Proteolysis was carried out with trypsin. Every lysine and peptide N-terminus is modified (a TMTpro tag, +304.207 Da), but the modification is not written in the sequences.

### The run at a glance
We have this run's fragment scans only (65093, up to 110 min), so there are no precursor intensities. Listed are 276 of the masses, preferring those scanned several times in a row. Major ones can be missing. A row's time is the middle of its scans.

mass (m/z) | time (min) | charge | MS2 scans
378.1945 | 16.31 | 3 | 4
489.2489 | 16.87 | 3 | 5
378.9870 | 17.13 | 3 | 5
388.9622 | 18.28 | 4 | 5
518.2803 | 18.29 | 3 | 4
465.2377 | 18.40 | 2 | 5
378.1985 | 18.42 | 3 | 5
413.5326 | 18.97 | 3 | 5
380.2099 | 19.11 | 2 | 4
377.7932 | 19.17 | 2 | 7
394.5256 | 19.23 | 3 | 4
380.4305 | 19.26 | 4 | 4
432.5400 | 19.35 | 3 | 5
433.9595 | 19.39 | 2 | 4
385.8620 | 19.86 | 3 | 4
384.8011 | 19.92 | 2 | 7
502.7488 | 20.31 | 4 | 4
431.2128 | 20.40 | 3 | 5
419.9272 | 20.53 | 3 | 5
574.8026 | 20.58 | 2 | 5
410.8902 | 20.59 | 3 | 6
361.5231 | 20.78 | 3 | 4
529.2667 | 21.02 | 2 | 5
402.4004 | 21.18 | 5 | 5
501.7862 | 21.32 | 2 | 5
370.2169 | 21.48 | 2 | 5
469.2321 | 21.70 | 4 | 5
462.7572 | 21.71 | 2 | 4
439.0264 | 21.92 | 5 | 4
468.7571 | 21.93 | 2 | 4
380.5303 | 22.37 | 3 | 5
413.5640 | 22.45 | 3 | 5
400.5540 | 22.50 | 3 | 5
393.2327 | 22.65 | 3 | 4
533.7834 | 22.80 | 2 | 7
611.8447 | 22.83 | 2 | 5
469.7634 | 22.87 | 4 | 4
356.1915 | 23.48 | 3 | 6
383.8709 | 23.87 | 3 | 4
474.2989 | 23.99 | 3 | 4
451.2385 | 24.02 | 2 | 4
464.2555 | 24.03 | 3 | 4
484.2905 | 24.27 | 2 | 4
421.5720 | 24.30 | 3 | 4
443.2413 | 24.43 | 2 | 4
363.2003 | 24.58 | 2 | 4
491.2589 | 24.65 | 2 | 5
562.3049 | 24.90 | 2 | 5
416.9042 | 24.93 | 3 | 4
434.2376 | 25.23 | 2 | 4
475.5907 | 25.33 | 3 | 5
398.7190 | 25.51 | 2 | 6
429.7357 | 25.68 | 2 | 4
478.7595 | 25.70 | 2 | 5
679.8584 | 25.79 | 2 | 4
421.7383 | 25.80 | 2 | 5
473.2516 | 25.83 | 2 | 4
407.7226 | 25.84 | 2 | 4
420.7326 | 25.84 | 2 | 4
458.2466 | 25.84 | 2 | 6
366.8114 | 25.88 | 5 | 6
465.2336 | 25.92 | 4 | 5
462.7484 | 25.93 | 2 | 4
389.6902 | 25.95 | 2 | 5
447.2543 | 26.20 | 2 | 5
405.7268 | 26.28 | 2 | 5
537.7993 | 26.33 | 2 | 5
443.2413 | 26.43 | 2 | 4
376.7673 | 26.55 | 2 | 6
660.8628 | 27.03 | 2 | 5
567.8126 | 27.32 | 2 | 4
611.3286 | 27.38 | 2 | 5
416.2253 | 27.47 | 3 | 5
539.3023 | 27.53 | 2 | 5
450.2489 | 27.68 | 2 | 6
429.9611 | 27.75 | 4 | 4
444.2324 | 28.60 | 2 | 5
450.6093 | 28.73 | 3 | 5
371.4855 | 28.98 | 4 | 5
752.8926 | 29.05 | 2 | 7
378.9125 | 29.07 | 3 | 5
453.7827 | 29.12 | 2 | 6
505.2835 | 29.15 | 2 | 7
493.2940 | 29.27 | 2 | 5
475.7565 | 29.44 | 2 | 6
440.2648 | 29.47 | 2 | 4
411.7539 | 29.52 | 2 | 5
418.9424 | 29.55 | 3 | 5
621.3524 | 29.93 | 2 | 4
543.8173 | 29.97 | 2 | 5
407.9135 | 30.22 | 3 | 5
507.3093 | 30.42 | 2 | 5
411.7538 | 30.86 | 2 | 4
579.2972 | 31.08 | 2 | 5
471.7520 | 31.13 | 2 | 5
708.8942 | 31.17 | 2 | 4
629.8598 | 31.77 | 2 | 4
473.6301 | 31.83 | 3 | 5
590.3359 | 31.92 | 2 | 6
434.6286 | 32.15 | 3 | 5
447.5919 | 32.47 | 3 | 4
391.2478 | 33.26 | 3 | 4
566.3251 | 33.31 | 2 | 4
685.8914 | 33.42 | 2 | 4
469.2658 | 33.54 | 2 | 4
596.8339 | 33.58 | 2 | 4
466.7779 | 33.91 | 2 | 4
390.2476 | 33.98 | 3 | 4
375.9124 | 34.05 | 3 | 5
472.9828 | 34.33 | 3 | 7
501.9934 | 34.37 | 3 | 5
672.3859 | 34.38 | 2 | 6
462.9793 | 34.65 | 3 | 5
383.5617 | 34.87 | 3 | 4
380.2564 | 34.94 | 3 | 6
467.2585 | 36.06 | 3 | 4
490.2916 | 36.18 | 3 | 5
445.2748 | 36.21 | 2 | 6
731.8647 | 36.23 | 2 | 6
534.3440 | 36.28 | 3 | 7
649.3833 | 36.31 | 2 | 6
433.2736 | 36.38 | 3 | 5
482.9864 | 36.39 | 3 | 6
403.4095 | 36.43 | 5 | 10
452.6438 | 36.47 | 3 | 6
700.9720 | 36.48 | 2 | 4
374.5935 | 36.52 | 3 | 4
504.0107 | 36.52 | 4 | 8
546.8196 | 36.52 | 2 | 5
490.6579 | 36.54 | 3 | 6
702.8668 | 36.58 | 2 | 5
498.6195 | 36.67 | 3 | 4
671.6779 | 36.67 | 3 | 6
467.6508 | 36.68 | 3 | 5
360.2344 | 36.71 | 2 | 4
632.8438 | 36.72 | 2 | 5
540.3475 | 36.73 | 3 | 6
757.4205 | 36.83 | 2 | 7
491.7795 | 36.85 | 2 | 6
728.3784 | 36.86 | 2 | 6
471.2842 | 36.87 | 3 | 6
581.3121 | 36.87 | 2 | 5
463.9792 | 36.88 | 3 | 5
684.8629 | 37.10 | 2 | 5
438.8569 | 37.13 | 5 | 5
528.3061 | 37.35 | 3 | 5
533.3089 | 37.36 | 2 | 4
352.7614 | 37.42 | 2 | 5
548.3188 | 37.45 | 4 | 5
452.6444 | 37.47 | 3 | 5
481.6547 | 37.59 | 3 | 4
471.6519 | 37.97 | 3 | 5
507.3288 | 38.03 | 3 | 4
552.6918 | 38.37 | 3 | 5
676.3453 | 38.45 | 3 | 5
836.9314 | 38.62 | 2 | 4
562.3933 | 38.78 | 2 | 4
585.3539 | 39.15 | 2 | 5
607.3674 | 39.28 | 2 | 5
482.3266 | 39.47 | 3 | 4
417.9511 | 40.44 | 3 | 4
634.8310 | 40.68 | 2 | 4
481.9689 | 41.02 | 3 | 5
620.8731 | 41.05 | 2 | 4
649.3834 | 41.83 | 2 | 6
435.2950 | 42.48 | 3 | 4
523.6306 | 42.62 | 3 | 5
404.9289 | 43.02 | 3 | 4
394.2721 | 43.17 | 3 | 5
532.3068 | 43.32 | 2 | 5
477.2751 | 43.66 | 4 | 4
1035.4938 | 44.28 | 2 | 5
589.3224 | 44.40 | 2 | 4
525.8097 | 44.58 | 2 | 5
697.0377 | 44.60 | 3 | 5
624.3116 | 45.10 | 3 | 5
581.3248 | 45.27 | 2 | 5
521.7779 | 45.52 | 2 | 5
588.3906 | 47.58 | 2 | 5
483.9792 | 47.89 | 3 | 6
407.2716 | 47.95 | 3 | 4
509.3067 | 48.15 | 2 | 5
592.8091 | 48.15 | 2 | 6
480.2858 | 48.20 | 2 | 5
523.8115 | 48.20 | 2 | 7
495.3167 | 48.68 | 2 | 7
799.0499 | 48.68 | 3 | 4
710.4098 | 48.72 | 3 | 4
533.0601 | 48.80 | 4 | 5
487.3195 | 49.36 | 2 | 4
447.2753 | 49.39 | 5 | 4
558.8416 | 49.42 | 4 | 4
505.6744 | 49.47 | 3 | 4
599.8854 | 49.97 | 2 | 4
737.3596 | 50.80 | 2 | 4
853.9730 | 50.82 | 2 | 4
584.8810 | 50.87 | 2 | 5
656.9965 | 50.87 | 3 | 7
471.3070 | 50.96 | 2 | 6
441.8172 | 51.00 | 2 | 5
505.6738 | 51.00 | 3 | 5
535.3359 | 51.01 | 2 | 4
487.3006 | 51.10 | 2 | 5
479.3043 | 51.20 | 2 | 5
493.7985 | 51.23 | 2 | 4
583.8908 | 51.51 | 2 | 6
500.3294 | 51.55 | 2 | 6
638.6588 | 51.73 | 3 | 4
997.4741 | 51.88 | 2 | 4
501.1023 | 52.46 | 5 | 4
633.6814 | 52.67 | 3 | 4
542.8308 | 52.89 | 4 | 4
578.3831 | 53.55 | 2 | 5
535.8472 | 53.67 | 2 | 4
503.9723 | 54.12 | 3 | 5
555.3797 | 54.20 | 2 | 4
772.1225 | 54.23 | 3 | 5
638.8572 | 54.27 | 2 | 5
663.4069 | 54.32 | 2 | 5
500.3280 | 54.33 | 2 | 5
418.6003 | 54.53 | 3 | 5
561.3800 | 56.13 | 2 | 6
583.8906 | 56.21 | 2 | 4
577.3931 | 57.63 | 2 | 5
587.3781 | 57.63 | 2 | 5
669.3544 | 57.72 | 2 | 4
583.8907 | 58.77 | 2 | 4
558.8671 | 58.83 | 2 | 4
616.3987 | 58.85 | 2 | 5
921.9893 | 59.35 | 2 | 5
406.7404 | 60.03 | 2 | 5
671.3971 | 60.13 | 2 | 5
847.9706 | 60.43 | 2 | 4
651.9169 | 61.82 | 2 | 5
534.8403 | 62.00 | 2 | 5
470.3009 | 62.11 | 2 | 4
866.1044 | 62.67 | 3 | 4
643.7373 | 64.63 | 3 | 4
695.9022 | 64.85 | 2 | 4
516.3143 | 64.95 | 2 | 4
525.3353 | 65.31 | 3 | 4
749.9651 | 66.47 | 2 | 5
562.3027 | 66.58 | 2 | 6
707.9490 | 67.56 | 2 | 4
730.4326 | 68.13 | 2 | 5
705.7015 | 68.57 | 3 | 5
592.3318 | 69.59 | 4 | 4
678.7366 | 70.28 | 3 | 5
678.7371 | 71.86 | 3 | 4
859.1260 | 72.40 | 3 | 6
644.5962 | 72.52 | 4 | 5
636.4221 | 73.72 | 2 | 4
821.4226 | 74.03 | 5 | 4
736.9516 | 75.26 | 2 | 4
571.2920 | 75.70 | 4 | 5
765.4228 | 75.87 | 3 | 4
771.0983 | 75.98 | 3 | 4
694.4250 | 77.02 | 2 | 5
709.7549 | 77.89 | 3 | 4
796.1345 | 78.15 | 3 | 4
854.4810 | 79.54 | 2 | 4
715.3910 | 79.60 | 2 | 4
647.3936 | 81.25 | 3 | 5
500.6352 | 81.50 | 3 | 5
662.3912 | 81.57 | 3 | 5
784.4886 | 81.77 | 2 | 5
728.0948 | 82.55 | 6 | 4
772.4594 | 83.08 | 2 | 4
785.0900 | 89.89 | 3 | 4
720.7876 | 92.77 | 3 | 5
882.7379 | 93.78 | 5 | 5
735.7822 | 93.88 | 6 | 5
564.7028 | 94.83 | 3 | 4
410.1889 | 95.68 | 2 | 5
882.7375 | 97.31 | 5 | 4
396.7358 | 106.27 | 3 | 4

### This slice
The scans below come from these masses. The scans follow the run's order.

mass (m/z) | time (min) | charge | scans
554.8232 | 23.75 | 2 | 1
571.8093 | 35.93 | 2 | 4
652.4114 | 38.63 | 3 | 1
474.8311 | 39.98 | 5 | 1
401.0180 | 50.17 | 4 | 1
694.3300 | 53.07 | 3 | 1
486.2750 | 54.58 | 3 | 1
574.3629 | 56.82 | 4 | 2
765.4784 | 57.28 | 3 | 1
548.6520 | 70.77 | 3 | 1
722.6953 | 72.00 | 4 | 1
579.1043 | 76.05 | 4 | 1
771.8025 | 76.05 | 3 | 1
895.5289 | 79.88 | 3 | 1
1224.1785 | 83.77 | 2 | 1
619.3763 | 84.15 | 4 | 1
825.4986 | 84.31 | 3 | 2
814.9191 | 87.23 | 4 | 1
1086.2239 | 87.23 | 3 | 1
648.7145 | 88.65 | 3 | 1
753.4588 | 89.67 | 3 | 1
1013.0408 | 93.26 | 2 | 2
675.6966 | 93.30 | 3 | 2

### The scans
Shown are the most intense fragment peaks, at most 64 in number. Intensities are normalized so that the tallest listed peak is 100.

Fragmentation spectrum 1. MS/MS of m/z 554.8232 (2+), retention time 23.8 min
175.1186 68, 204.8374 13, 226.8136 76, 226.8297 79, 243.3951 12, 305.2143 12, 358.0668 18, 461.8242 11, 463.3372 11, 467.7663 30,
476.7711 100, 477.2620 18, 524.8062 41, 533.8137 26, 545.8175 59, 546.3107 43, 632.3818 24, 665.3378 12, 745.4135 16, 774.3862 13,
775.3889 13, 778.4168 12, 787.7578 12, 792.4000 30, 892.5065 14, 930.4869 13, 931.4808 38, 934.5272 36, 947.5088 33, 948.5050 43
What each peak is:
175.12	y1
305.21	whole tag
467.77	b6++
477.26	b2
545.82	precursor-H2O++
546.31	precursor-NH3++
632.38	y5
665.34	b4
934.53	b6
Interpretation: GDTSIRR (prob. 85%)

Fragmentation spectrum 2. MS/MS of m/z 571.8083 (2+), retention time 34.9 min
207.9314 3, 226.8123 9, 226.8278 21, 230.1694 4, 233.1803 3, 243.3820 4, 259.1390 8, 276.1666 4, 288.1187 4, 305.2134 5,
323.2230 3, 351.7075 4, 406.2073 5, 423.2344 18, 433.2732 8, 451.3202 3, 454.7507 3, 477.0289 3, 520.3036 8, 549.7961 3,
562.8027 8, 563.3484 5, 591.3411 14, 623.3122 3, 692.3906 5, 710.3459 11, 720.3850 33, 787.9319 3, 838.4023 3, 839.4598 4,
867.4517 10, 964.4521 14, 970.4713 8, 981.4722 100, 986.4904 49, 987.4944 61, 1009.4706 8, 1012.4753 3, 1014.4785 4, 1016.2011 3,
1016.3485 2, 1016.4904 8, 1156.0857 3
What each peak is:
259.14	y2-NH3
276.17	y2
288.12	int SAE
305.21	whole tag
406.21	y3-NH3
423.23	y3
433.27	b1
520.30	b2
562.80	precursor-H2O++
563.35	a3
591.34	b3
623.31	y5
692.39	a4
710.35	y6
720.39	b4
839.46	a5
867.45	b5
Interpretation: QSAEFTR (prob. 98%)

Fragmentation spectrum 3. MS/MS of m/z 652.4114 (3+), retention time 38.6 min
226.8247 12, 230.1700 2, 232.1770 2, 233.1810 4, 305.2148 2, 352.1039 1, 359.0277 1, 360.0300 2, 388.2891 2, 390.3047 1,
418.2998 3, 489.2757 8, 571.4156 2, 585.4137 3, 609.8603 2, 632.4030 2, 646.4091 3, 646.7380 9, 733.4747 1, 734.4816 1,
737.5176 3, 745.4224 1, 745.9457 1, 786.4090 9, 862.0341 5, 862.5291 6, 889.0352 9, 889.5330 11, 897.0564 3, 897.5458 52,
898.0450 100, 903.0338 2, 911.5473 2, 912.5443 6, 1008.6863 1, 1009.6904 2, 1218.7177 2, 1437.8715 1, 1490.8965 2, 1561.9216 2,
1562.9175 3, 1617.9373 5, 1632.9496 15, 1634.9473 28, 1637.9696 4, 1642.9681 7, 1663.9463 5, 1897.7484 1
What each peak is:
305.21	whole tag
489.28	y4
585.41	b2++
609.86	y8++
646.41	precursor-H2O+++
646.74	precursor-NH3+++
737.52	b1
786.41	y7
1218.72	y8
Interpretation: KKPAEINSR (prob. 90%)

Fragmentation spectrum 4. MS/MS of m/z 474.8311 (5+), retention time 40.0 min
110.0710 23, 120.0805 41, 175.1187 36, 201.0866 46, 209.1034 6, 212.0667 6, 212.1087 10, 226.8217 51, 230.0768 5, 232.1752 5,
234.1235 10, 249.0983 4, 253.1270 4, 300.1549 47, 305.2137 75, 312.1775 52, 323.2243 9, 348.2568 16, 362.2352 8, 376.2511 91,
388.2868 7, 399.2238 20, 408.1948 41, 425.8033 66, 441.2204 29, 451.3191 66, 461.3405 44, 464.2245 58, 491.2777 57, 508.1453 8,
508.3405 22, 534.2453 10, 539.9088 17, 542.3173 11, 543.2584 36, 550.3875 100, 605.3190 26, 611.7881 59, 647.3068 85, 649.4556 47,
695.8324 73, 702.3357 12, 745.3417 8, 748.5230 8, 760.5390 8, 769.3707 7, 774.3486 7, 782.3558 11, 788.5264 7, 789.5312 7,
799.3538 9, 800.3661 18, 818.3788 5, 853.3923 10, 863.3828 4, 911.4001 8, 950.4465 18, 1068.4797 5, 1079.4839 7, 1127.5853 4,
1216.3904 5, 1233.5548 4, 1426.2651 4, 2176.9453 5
What each peak is:
110.07	imm. H
120.08	imm. F
175.12	y1
209.10	int AH
212.11	y3-H2O++
230.08	int DN
305.21	whole tag
312.18	y2
348.26	a1
376.25	b1
408.19	y9+++
441.22	y3
464.22	y11+++
491.28	b2
543.26	y8++
605.32	b3
611.79	y9++
647.31	y10++
695.83	y11++
702.34	b4-NH3
769.37	y12++
782.36	y6-H2O
800.37	y6
1068.48	y8-NH3
Interpretation: ADNNNFPAHERPFDEHR (prob. 99%)

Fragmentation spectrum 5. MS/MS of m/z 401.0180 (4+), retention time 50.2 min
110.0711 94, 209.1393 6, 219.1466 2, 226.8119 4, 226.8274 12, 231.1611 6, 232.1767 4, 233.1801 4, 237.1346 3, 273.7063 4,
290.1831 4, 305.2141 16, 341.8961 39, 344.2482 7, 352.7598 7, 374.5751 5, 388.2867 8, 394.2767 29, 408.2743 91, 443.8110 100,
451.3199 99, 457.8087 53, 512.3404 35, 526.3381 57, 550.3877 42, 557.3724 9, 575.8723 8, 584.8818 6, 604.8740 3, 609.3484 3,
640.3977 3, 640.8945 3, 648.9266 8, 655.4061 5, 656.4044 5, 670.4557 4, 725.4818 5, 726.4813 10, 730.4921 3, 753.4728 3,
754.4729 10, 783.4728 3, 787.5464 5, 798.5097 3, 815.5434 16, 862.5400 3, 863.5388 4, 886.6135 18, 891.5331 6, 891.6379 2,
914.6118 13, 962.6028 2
What each peak is:
110.07	imm. H
209.14	int VH-CO
231.16	b1++
237.13	int VH
305.21	whole tag
344.25	b3++
408.27	b4++
451.32	y1
457.81	b5++
526.34	b6++
550.39	y2
557.37	b2-NH3
575.87	b7++
670.46	b3-NH3
787.55	a4
798.51	b4-NH3
815.54	b4
886.61	a5
914.61	b5
Interpretation: RIIQVHVK (prob. 99%)

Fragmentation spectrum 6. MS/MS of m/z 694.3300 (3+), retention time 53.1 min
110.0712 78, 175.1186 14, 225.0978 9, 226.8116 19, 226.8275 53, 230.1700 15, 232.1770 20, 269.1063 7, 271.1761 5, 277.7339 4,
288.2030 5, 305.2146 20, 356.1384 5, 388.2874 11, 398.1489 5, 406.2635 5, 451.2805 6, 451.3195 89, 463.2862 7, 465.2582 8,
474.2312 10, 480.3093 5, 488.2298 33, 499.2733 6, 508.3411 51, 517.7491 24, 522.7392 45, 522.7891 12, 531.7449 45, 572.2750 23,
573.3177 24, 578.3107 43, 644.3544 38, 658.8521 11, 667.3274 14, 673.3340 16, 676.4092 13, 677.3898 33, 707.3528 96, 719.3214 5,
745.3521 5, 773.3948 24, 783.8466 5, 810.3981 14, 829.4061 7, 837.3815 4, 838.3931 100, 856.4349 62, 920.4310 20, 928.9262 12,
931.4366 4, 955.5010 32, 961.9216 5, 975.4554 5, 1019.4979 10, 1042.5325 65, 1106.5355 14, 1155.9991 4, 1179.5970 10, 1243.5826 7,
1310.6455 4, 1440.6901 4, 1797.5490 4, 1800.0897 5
What each peak is:
110.07	imm. H
175.12	y1
225.10	int HS
269.11	int MH
271.18	y2-NH3
288.20	y2
305.21	whole tag
356.14	int MHS
398.15	int EMH
406.26	b1
463.29	b2
488.23	b6++
499.27	y4-NH3
522.74	b7-H2O++
531.74	b7++
572.28	b8-H2O++
573.32	y5
578.31	b3
644.35	y6
707.35	b4
719.32	b10++
773.39	y7
810.40	a5
838.39	b5
856.43	y8-CH4SO
920.43	y8
955.50	y9-CH4SO
975.46	b6
1019.50	y9
1042.53	y10-CH4SO
1106.54	y10
1179.60	y11-CH4SO
1243.58	y11
Interpretation: TGDEMHSVM(+15.99)EAGPMLR (prob. 99%)

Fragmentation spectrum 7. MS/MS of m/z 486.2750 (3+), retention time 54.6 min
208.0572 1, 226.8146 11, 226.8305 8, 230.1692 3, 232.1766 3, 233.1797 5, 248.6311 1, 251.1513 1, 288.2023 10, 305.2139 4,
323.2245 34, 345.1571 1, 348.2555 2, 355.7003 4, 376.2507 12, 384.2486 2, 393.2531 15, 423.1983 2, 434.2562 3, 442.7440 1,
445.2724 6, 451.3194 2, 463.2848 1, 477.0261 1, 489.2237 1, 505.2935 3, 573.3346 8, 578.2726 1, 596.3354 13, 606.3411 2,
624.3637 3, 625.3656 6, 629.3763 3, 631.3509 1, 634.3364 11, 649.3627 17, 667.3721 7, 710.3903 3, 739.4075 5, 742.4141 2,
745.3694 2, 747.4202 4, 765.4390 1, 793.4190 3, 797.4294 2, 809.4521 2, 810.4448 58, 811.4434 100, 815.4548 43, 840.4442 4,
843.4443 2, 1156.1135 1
What each peak is:
288.20	y2
305.21	whole tag
355.70	y6++
434.26	b1
442.74	b5++
505.29	b2
573.33	y5
606.34	a3
634.34	b3
710.39	y6
747.42	b4
Interpretation: EAEIHGIDLR (prob. 90%)

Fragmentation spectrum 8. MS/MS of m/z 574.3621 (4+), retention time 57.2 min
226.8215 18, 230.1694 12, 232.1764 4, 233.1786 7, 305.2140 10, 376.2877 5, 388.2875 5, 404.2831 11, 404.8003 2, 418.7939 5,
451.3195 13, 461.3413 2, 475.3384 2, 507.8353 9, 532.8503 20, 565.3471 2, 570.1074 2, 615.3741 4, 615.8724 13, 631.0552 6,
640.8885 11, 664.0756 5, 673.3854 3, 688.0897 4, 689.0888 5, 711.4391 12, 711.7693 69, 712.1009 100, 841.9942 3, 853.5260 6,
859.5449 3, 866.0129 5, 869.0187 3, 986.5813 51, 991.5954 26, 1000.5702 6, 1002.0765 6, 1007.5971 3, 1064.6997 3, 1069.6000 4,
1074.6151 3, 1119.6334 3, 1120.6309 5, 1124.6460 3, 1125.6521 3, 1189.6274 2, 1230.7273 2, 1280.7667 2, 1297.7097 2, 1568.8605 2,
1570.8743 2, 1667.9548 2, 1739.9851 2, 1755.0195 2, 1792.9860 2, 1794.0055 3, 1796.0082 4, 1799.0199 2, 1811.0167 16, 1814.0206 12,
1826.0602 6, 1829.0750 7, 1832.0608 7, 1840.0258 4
What each peak is:
305.21	whole tag
376.29	a1
404.28	b1
418.79	b2++
451.32	y1
475.34	b3++
507.84	y3++
532.85	b4++
565.35	y4++
570.11	precursor-NH3++++
615.37	b8+++
615.87	y5++
631.06	y8+++
640.89	b6++
673.39	y6++
1064.70	b4
1230.73	y5
1280.77	b6
Interpretation: VKLDTDMKK (prob. 99%)

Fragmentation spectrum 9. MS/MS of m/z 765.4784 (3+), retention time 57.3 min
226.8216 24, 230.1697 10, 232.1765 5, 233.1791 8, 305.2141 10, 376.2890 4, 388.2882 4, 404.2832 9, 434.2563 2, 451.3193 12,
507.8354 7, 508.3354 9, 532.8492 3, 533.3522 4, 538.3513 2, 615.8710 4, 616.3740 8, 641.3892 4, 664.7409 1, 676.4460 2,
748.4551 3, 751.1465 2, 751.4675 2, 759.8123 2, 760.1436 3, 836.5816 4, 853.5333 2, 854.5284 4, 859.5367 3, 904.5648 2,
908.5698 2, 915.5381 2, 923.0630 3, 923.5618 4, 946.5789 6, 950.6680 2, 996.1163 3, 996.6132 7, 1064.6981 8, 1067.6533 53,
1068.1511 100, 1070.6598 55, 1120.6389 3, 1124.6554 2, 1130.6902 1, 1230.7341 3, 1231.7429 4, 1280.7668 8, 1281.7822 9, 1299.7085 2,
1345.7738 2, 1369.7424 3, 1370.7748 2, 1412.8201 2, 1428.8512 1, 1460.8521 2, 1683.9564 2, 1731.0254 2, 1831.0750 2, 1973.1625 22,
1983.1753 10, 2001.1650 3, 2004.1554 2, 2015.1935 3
The same neutral mass as scan 8, in a different charge state and at about the same time. Recurring here: that scan's b1, b4, b4++, b6, y1, y3++, y5 and y5++.
What each peak is:
305.21	whole tag
376.29	a1
404.28	b1
451.32	y1
507.84	y3++
532.85	b4++
615.87	y5++
759.81	precursor-NH3+++
760.14	precursor-NH3+++ iso1
836.58	b2
1064.70	b4
1230.73	y5
1231.74	y5 iso1
1280.77	b6
1345.77	y6
Interpretation: VKLDTDMKK (prob. 90%)

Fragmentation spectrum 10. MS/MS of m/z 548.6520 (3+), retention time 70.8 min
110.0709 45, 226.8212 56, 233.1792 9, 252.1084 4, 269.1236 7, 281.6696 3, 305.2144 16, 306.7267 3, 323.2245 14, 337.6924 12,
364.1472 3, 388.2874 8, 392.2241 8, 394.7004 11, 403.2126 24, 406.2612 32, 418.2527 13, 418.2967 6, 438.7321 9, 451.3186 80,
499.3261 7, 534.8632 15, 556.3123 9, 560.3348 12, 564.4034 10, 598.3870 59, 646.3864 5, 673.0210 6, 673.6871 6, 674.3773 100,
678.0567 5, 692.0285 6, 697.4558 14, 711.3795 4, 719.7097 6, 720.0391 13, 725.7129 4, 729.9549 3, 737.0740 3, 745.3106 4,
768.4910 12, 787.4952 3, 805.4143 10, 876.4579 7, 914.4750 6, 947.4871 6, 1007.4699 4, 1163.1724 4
What each peak is:
269.12	int PGN
305.21	whole tag
406.26	b1
451.32	y1
560.33	b3
598.39	y2
646.39	a4
674.38	b4
697.46	y3
768.49	y4
805.41	b5
876.46	b6
947.49	b7
Interpretation: TPGNMAAVFK (prob. 99%)

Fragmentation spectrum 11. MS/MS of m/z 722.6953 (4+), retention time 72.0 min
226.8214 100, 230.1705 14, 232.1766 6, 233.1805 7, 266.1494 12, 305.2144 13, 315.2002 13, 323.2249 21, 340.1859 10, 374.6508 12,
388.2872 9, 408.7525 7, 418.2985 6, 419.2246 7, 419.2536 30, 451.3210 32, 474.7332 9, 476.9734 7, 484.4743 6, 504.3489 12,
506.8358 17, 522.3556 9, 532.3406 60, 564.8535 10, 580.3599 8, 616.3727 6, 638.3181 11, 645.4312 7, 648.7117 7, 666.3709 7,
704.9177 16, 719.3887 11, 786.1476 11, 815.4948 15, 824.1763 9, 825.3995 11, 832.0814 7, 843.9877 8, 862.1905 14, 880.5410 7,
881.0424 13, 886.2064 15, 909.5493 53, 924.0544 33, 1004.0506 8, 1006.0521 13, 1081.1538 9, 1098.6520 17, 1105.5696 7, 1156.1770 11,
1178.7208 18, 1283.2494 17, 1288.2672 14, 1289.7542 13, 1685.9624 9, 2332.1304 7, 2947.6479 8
What each peak is:
305.21	whole tag
419.25	b1
451.32	y1
504.35	a2
506.84	y3++
532.34	b2
580.36	y2
616.37	y8+++
786.15	y13+++
815.49	b5
880.54	y7++
881.04	b11++
924.05	y8++
1178.72	y13++
Interpretation: NLPVSLISAEKDKEK (prob. 99%)

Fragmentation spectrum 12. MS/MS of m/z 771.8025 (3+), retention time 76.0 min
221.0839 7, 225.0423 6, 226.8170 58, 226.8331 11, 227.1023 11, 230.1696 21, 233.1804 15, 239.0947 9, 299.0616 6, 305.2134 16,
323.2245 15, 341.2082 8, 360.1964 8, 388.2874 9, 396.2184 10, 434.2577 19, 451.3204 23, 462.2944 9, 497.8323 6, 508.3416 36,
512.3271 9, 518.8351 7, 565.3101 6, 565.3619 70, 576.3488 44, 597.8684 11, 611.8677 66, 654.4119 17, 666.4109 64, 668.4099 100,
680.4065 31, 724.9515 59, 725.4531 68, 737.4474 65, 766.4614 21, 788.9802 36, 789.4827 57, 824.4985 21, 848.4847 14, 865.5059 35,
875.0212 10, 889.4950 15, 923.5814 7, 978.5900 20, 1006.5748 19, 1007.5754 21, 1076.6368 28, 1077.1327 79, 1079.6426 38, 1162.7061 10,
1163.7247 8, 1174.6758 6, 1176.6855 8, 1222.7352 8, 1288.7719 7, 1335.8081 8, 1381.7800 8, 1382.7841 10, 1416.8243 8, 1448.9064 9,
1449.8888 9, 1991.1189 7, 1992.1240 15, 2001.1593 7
What each peak is:
305.21	whole tag
434.26	b1
451.32	y1
462.29	b3++
508.34	y2
565.36	y3
576.35	b5++
611.87	b6++
666.41	y4
668.41	b7++
724.95	b8++
725.45	b8++ iso1
737.45	y5
788.98	b9++
789.48	b9++ iso1
824.50	b10++
848.48	y6-NH3
865.51	y6
875.02	b11++
923.58	b3
978.59	y7
1162.71	y9
1222.74	b6
1335.81	b7
1448.91	b8
Interpretation: EGKVEALLQATGGK (prob. 99%)

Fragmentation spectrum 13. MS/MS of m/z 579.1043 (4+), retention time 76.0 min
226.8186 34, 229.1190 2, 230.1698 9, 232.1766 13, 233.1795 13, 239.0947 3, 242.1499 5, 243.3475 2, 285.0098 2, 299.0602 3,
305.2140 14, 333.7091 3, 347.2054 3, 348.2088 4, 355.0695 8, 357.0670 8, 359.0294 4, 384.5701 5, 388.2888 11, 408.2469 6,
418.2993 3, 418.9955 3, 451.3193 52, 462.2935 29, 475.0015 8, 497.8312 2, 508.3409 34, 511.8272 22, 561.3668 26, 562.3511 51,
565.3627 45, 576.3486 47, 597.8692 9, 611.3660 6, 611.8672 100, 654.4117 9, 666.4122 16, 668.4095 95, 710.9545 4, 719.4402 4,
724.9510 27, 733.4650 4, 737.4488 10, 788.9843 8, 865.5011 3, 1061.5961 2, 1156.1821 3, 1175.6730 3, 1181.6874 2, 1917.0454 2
The same neutral mass as scan 12, in a different charge state and at about the same time. Recurring here: scan 12's b8++, b9++, y1, y2, y3, y4, y5 and y6.
What each peak is:
229.12	int VE
242.15	int LQ
305.21	whole tag
333.71	y4++
451.32	y1
462.29	b3++
508.34	y2
511.83	b4++
565.36	y3
576.35	b5++
611.87	b6++
666.41	y4
668.41	b7++
719.44	y5-H2O
724.95	b8++
737.45	y5
788.98	b9++
865.50	y6
Interpretation: EGKVEALLQATGGK (prob. 99%)

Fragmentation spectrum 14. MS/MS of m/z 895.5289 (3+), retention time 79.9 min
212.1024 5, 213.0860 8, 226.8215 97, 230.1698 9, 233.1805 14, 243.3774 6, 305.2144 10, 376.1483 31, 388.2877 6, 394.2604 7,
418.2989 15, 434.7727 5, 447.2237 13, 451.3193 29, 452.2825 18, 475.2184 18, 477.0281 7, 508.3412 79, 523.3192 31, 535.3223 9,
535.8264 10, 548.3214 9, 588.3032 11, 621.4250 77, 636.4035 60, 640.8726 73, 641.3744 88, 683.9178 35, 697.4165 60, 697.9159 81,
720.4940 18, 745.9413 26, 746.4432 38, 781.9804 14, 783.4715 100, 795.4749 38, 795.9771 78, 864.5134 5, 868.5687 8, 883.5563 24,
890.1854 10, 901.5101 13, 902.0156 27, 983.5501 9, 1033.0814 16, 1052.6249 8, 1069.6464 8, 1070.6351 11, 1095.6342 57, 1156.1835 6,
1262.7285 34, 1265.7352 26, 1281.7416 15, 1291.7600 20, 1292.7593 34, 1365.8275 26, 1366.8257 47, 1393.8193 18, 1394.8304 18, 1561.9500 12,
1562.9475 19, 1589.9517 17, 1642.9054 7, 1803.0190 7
What each peak is:
305.21	whole tag
376.15	int PDY
394.26	b5++
418.30	b1
451.32	y1
475.22	int VPDY
508.34	y2
535.32	b8++
535.83	b8++ iso1
548.32	y7++
588.30	int PDYVL
621.43	y3
640.87	b10++
641.37	b10++ iso1
697.42	b11++
697.92	b11++ iso1
720.49	y4
745.94	b12++
746.44	b12++ iso1
795.47	b13++
883.56	y5
901.51	b15++
902.02	b15++ iso1
1052.62	b8-NH3
1069.65	b8
1095.63	y7
1262.73	b10-H2O
1291.76	y9
1365.83	a11
1393.82	b11
1394.83	b11 iso1
1561.95	a13
1562.95	a13 iso1
1589.95	b13
Interpretation: LGVGRPANPNIPVPDYVLGK (prob. 99%)

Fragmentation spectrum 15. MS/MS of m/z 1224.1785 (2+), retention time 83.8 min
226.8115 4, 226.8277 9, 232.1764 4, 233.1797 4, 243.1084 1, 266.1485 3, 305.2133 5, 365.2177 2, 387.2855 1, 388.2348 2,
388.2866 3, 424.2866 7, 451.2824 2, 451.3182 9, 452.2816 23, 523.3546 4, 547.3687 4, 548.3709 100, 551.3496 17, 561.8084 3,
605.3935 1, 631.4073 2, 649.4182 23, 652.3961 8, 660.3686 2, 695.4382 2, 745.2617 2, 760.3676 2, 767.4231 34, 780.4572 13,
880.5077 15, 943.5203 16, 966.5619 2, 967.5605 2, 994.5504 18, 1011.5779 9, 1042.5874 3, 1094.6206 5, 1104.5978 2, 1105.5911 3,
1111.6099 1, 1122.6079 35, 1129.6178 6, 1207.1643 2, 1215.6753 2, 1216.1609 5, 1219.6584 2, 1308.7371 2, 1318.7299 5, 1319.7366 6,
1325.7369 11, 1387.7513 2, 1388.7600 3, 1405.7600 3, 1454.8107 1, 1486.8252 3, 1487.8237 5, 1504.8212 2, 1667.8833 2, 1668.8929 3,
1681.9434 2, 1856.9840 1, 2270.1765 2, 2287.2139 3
What each peak is:
243.11	int NQ
305.21	whole tag
424.29	a1
451.32	y1
452.28	b1
523.35	a2
548.37	y2
551.35	b2
631.41	y3-H2O
649.42	y3
652.40	b3
767.42	b4
780.46	y4
880.51	b5
943.52	y5
994.55	b6
1042.59	y6
1104.60	b7-H2O
1105.59	b7-NH3
1111.61	y7-H2O
1122.61	b7
1129.62	y7
1219.66	b8
1318.73	b9
1319.74	b9 iso1
1325.74	y9
1387.75	b10-H2O
1388.76	b10-H2O iso1
1405.76	b10
1486.83	b11-H2O
1504.82	b11
1667.88	b12
1668.89	b12 iso1
Interpretation: FVTDLNQPVSVYMTPK (prob. 99%)

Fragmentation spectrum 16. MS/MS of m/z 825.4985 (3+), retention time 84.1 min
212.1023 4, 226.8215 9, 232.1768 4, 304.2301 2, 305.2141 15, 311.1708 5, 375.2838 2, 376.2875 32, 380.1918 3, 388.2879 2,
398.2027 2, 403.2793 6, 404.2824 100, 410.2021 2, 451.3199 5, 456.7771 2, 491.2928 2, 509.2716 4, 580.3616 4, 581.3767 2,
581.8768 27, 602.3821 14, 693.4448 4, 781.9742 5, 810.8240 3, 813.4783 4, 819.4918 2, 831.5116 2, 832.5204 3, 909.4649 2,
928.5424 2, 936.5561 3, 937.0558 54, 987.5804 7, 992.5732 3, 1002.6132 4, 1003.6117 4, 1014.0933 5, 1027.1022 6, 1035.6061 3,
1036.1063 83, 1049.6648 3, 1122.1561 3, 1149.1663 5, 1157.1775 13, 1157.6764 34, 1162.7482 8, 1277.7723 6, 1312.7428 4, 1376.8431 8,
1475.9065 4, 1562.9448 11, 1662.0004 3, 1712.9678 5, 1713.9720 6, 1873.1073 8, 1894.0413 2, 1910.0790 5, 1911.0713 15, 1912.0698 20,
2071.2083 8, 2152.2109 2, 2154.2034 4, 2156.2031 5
What each peak is:
212.10	int PN
305.21	whole tag
311.17	int PNV
376.29	a1
398.20	int PNVS
404.28	b1
410.20	int PTPN
451.32	y1
509.27	int PTPNV
580.36	y2
581.88	y7++
602.38	b3
693.44	y3
781.97	y11++
813.48	b5
819.49	precursor-H2O+++
831.51	y12++
832.52	y4-NH3
928.54	y14-NH3++
937.06	y14++
987.58	y15++
1027.10	y16-H2O++
1036.11	y16++
1049.66	y6
1162.75	y7
1277.77	y8
1312.74	b10
1376.84	y9
1475.91	y10
1562.94	y11
1662.00	y12
1873.11	y14
2071.21	y16
Interpretation: VPTPNVSVVDLTVRLEK (prob. 99%)

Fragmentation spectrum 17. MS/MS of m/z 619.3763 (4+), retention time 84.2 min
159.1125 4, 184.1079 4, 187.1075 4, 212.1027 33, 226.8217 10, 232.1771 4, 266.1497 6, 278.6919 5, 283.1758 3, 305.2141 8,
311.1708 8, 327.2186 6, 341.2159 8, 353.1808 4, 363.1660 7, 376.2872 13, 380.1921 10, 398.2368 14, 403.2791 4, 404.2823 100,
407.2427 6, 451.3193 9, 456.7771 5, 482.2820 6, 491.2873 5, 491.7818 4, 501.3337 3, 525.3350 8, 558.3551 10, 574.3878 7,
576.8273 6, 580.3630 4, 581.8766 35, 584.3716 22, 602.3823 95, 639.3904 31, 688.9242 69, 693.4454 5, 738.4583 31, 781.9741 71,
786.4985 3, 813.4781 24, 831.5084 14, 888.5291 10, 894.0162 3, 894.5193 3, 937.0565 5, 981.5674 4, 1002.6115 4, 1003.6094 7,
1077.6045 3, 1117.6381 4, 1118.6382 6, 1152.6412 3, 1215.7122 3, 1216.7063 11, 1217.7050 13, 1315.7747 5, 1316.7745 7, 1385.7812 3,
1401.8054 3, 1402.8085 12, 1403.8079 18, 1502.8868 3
Same neutral mass as scan 16, in a different charge state and at about the same time. Shared peaks include scan 16's b5, y1, y2, y3, y7++, y11++, y12++ and y14++.
What each peak is:
159.11	int VS-CO
184.11	int PN-CO
187.11	int VS
212.10	int PN
305.21	whole tag
311.17	int PNV
376.29	a1
404.28	b1
451.32	y1
501.33	b2
525.34	y6++
574.39	a3
580.36	y2
581.88	y7++
584.37	b3-H2O
602.38	b3
639.39	y8++
688.92	y9++
693.45	y3
738.46	y10++
781.97	y11++
813.48	b5
831.51	y12++
888.53	y13++
937.06	y14++
981.57	b7-H2O
Interpretation: VPTPNVSVVDLTVRLEK (prob. 99%)

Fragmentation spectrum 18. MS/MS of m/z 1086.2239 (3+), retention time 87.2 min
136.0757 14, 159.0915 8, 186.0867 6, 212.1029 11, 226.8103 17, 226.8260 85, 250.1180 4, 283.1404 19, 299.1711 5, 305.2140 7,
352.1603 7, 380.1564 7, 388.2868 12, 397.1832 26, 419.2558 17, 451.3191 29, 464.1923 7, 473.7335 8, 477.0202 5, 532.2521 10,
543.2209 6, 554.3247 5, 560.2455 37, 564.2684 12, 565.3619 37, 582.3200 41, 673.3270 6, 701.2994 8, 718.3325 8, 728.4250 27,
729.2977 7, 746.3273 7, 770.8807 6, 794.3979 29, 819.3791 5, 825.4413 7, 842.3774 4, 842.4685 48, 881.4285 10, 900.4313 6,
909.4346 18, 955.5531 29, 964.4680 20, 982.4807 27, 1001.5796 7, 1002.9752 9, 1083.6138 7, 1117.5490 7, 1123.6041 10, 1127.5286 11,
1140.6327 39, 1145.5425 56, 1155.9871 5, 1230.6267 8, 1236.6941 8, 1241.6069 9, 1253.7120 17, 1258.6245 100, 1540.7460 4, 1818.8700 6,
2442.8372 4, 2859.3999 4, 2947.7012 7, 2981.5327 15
What each peak is:
136.08	imm. Y
159.09	imm. W
186.09	int NA
212.10	int PN
283.14	int PNA
299.17	int LGQ
305.21	whole tag
397.18	int PNAN
419.26	b1
451.32	y1
464.19	int NYW
554.32	a2
560.25	int PNANY
565.36	y2
582.32	b2
728.43	y3
746.33	int PNANYW
794.40	b4
825.44	y4-NH3
842.47	y4
881.43	b5
955.55	y5
964.47	b6-H2O
982.48	b6
1083.61	y6
1117.55	a7
1123.60	y7-NH3
1127.53	b7-H2O
1140.63	y7
1145.54	b7
1230.63	a8
1236.69	y8-NH3
1241.61	b8-NH3
1253.71	y8
1258.62	b8
1540.75	b11
Interpretation: NYPDSTYLPNANYWLGQLNYNK (prob. 99%)

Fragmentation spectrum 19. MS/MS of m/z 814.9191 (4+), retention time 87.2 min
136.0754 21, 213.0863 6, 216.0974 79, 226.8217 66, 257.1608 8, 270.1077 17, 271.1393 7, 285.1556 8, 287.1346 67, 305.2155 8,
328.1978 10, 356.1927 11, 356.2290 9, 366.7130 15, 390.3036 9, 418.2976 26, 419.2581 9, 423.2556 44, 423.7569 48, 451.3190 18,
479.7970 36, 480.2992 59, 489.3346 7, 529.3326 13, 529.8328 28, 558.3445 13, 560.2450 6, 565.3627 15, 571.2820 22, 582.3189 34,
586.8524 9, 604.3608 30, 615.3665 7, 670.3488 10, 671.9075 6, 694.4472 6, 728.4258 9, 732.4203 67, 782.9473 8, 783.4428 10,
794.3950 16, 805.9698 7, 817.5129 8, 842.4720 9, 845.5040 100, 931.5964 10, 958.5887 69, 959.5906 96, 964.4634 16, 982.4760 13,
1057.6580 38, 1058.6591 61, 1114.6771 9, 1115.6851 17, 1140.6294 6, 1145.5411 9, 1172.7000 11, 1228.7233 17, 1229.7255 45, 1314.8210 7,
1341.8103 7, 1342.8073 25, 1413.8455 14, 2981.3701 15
The same neutral mass as scan 18, at another charge and at about the same time. Shared peaks include that scan's b4, b6, b7, y1, y2, y3, y4 and y7.
What each peak is:
136.08	imm. Y
305.22	whole tag
419.26	b1
451.32	y1
565.36	y2
582.32	b2
728.43	y3
794.40	b4
842.47	y4
964.46	b6-H2O
982.48	b6
1140.63	y7
1145.54	b7
Interpretation: NYPDSTYLPNANYWLGQLNYNK (prob. 90%)

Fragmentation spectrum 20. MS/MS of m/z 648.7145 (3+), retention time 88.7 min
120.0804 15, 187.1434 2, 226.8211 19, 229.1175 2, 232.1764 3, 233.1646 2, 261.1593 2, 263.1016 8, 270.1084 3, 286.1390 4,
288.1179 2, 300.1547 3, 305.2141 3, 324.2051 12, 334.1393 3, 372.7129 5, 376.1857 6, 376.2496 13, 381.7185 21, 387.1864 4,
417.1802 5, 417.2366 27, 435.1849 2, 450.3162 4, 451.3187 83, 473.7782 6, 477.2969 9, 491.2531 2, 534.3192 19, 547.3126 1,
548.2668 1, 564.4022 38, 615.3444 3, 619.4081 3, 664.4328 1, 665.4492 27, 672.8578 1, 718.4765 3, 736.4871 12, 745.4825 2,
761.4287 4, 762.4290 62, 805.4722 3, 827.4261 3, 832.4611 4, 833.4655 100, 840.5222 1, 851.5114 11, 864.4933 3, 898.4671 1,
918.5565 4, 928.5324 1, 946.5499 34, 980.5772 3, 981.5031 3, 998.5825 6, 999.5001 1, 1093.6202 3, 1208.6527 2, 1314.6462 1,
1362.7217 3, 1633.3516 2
What each peak is:
120.08	imm. F
229.12	int LD
233.16	int LF-CO
261.16	int LF
263.10	int FD
270.11	int DAT-H2O
286.14	int GLD
288.12	int DAT
300.15	int LDA
305.21	whole tag
334.14	int FDA
376.19	int LFD
376.25	b1
387.19	int TGLD
435.18	int FDAT
451.32	y1
477.30	b2
534.32	b3
564.40	y2
665.45	y3
718.48	y4-H2O
736.49	y4
762.43	b5
805.47	a6
833.47	b6
851.51	y5
918.56	a7
928.53	b7-H2O
946.55	b7
980.58	y6-H2O
998.58	y6
1093.62	b8
1208.65	b9
1362.72	b11-H2O
Interpretation: ATGLDALFDATIK (prob. 65%) or ATGLDALFDATLK (prob. 35%)
The I/L forms fit the peaks equally well.

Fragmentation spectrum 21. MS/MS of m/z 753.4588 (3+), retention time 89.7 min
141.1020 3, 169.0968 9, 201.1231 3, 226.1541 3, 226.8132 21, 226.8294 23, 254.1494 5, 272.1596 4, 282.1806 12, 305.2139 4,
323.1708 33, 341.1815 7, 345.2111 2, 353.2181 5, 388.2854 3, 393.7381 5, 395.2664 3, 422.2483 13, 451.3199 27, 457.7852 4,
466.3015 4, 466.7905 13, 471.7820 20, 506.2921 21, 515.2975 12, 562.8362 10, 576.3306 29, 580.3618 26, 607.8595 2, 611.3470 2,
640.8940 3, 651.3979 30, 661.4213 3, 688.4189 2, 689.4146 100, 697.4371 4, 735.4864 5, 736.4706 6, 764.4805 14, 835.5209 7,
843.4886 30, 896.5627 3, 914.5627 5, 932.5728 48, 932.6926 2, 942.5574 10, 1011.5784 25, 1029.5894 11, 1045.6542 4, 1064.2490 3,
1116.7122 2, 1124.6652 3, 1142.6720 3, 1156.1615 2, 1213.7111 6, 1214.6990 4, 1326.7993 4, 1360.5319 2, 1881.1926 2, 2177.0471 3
What each peak is:
141.10	int PA-CO
169.10	int PA
201.12	int SI
254.15	int PGV
272.16	int SIA
282.18	int ALP
305.21	whole tag
341.18	int PGVS
353.22	int ALPA
395.27	int IALP
451.32	y1
457.79	y6-H2O++
466.79	y6++
576.33	b3
580.36	y2
651.40	y3
661.42	a4
689.41	b4
764.48	y4
835.52	y5
843.49	b6
914.56	y6-H2O
932.57	y6
942.56	b7
1011.58	b8-H2O
1029.59	b8
1045.65	y7
1124.67	b9-H2O
1142.67	b9
1213.71	b10
1326.80	b11
Interpretation: GVN(+0.98)LPGVSIALPALAEK (prob. 95%)

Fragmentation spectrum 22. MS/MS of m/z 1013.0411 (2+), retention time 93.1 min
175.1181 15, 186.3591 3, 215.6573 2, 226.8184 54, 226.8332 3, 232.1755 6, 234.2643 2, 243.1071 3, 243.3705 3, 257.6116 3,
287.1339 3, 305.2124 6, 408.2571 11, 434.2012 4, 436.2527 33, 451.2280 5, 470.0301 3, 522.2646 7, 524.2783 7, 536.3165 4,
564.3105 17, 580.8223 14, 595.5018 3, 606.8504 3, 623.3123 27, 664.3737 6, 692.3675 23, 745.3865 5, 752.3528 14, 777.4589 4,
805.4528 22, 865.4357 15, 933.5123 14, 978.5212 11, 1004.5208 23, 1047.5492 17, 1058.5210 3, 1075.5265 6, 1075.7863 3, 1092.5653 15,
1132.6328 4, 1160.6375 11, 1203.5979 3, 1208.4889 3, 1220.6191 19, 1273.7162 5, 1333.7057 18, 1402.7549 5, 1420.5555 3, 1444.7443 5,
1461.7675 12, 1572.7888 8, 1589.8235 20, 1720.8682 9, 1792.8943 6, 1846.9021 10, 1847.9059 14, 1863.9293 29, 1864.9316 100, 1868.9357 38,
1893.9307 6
What each peak is:
175.12	y1
243.11	int QN
287.13	y2-NH3
305.21	whole tag
408.26	a1
434.20	y3-NH3
436.25	b1
451.23	y3
522.26	y4
536.32	a2
564.31	b2
623.31	y5
664.37	a3
692.37	b3
752.35	y6
777.46	a4
805.45	b4
865.44	y7
933.51	b5
978.52	y8
1004.52	precursor-NH3++
1047.55	b6
1075.53	y9-NH3
1092.57	y9
1160.64	b7
1203.60	y10-NH3
1220.62	y10
1273.72	b8
1333.71	y11
1402.75	b9
1444.74	y12-NH3
1461.77	y12
1572.79	y13-NH3
1589.82	y13
Interpretation: MQQLQNIIETAFER (prob. 99%)

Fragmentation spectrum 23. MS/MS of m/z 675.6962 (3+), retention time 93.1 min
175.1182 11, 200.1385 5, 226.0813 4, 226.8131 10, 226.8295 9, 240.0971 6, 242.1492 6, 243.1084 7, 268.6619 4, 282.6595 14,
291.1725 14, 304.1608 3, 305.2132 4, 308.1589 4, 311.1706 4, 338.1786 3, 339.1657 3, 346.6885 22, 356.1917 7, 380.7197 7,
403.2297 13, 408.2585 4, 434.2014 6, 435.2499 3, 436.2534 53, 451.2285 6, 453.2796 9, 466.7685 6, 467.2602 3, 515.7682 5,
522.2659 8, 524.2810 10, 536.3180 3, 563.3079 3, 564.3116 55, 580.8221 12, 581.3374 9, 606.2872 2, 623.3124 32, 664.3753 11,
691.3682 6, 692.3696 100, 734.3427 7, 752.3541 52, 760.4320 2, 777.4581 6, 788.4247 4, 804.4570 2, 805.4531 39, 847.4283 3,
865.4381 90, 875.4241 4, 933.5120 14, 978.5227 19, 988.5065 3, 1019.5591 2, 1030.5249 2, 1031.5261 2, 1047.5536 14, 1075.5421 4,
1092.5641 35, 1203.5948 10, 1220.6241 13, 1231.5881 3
The same neutral mass as scan 22, at another charge and at about the same time. The peaks in common include that scan's y3, y4, y5, y6, y7, y8, y9 and y10.
What each peak is:
175.12	y1
242.15	int QL
243.11	int QN
304.16	y2
305.21	whole tag
356.19	int LQN
408.26	a1
434.20	y3-NH3
436.25	b1
451.23	y3
522.27	y4
536.32	a2
564.31	b2
606.29	y5-NH3
623.31	y5
664.38	a3
692.37	b3
734.34	y6-H2O
752.35	y6
777.46	a4
788.42	b4-NH3
805.45	b4
847.43	y7-H2O
865.44	y7
933.51	b5
978.52	y8
1019.56	a6
1030.52	b6-NH3
1031.53	b6-NH3 iso1
1047.55	b6
1075.54	y9-NH3
1092.56	y9
1203.59	y10-NH3
1220.62	y10
Interpretation: MQQLQNIIETAFER (prob. 99%)

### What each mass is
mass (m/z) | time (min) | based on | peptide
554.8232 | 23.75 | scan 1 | GDTSIRR
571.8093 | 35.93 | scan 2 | QSAEFTR
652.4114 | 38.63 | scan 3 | KKPAEINSR
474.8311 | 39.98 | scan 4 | ADNNNFPAHERPFDEHR
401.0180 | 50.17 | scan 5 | RIIQVHVK
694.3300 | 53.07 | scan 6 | TGDEMHSVM(+15.99)EAGPMLR
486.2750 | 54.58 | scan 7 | EAEIHGIDLR
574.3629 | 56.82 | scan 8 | VKLDTDMKK
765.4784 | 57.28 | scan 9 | VKLDTDMKK
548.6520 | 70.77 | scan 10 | TPGNMAAVFK
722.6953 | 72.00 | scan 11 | NLPVSLISAEKDKEK
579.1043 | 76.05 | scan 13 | EGKVEALLQATGGK
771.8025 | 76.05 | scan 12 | EGKVEALLQATGGK
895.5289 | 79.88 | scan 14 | LGVGRPANPNIPVPDYVLGK
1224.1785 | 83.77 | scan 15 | FVTDLNQPVSVYMTPK
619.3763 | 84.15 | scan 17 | VPTPNVSVVDLTVRLEK
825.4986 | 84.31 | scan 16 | VPTPNVSVVDLTVRLEK
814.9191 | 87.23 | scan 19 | NYPDSTYLPNANYWLGQLNYNK
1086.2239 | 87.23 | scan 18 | NYPDSTYLPNANYWLGQLNYNK
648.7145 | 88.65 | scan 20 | ATGLDALFDATIK (I or L uncertain)
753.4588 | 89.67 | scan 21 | GVN(+0.98)LPGVSIALPALAEK
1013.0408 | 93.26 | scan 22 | MQQLQNIIETAFER
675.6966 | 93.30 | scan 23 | MQQLQNIIETAFER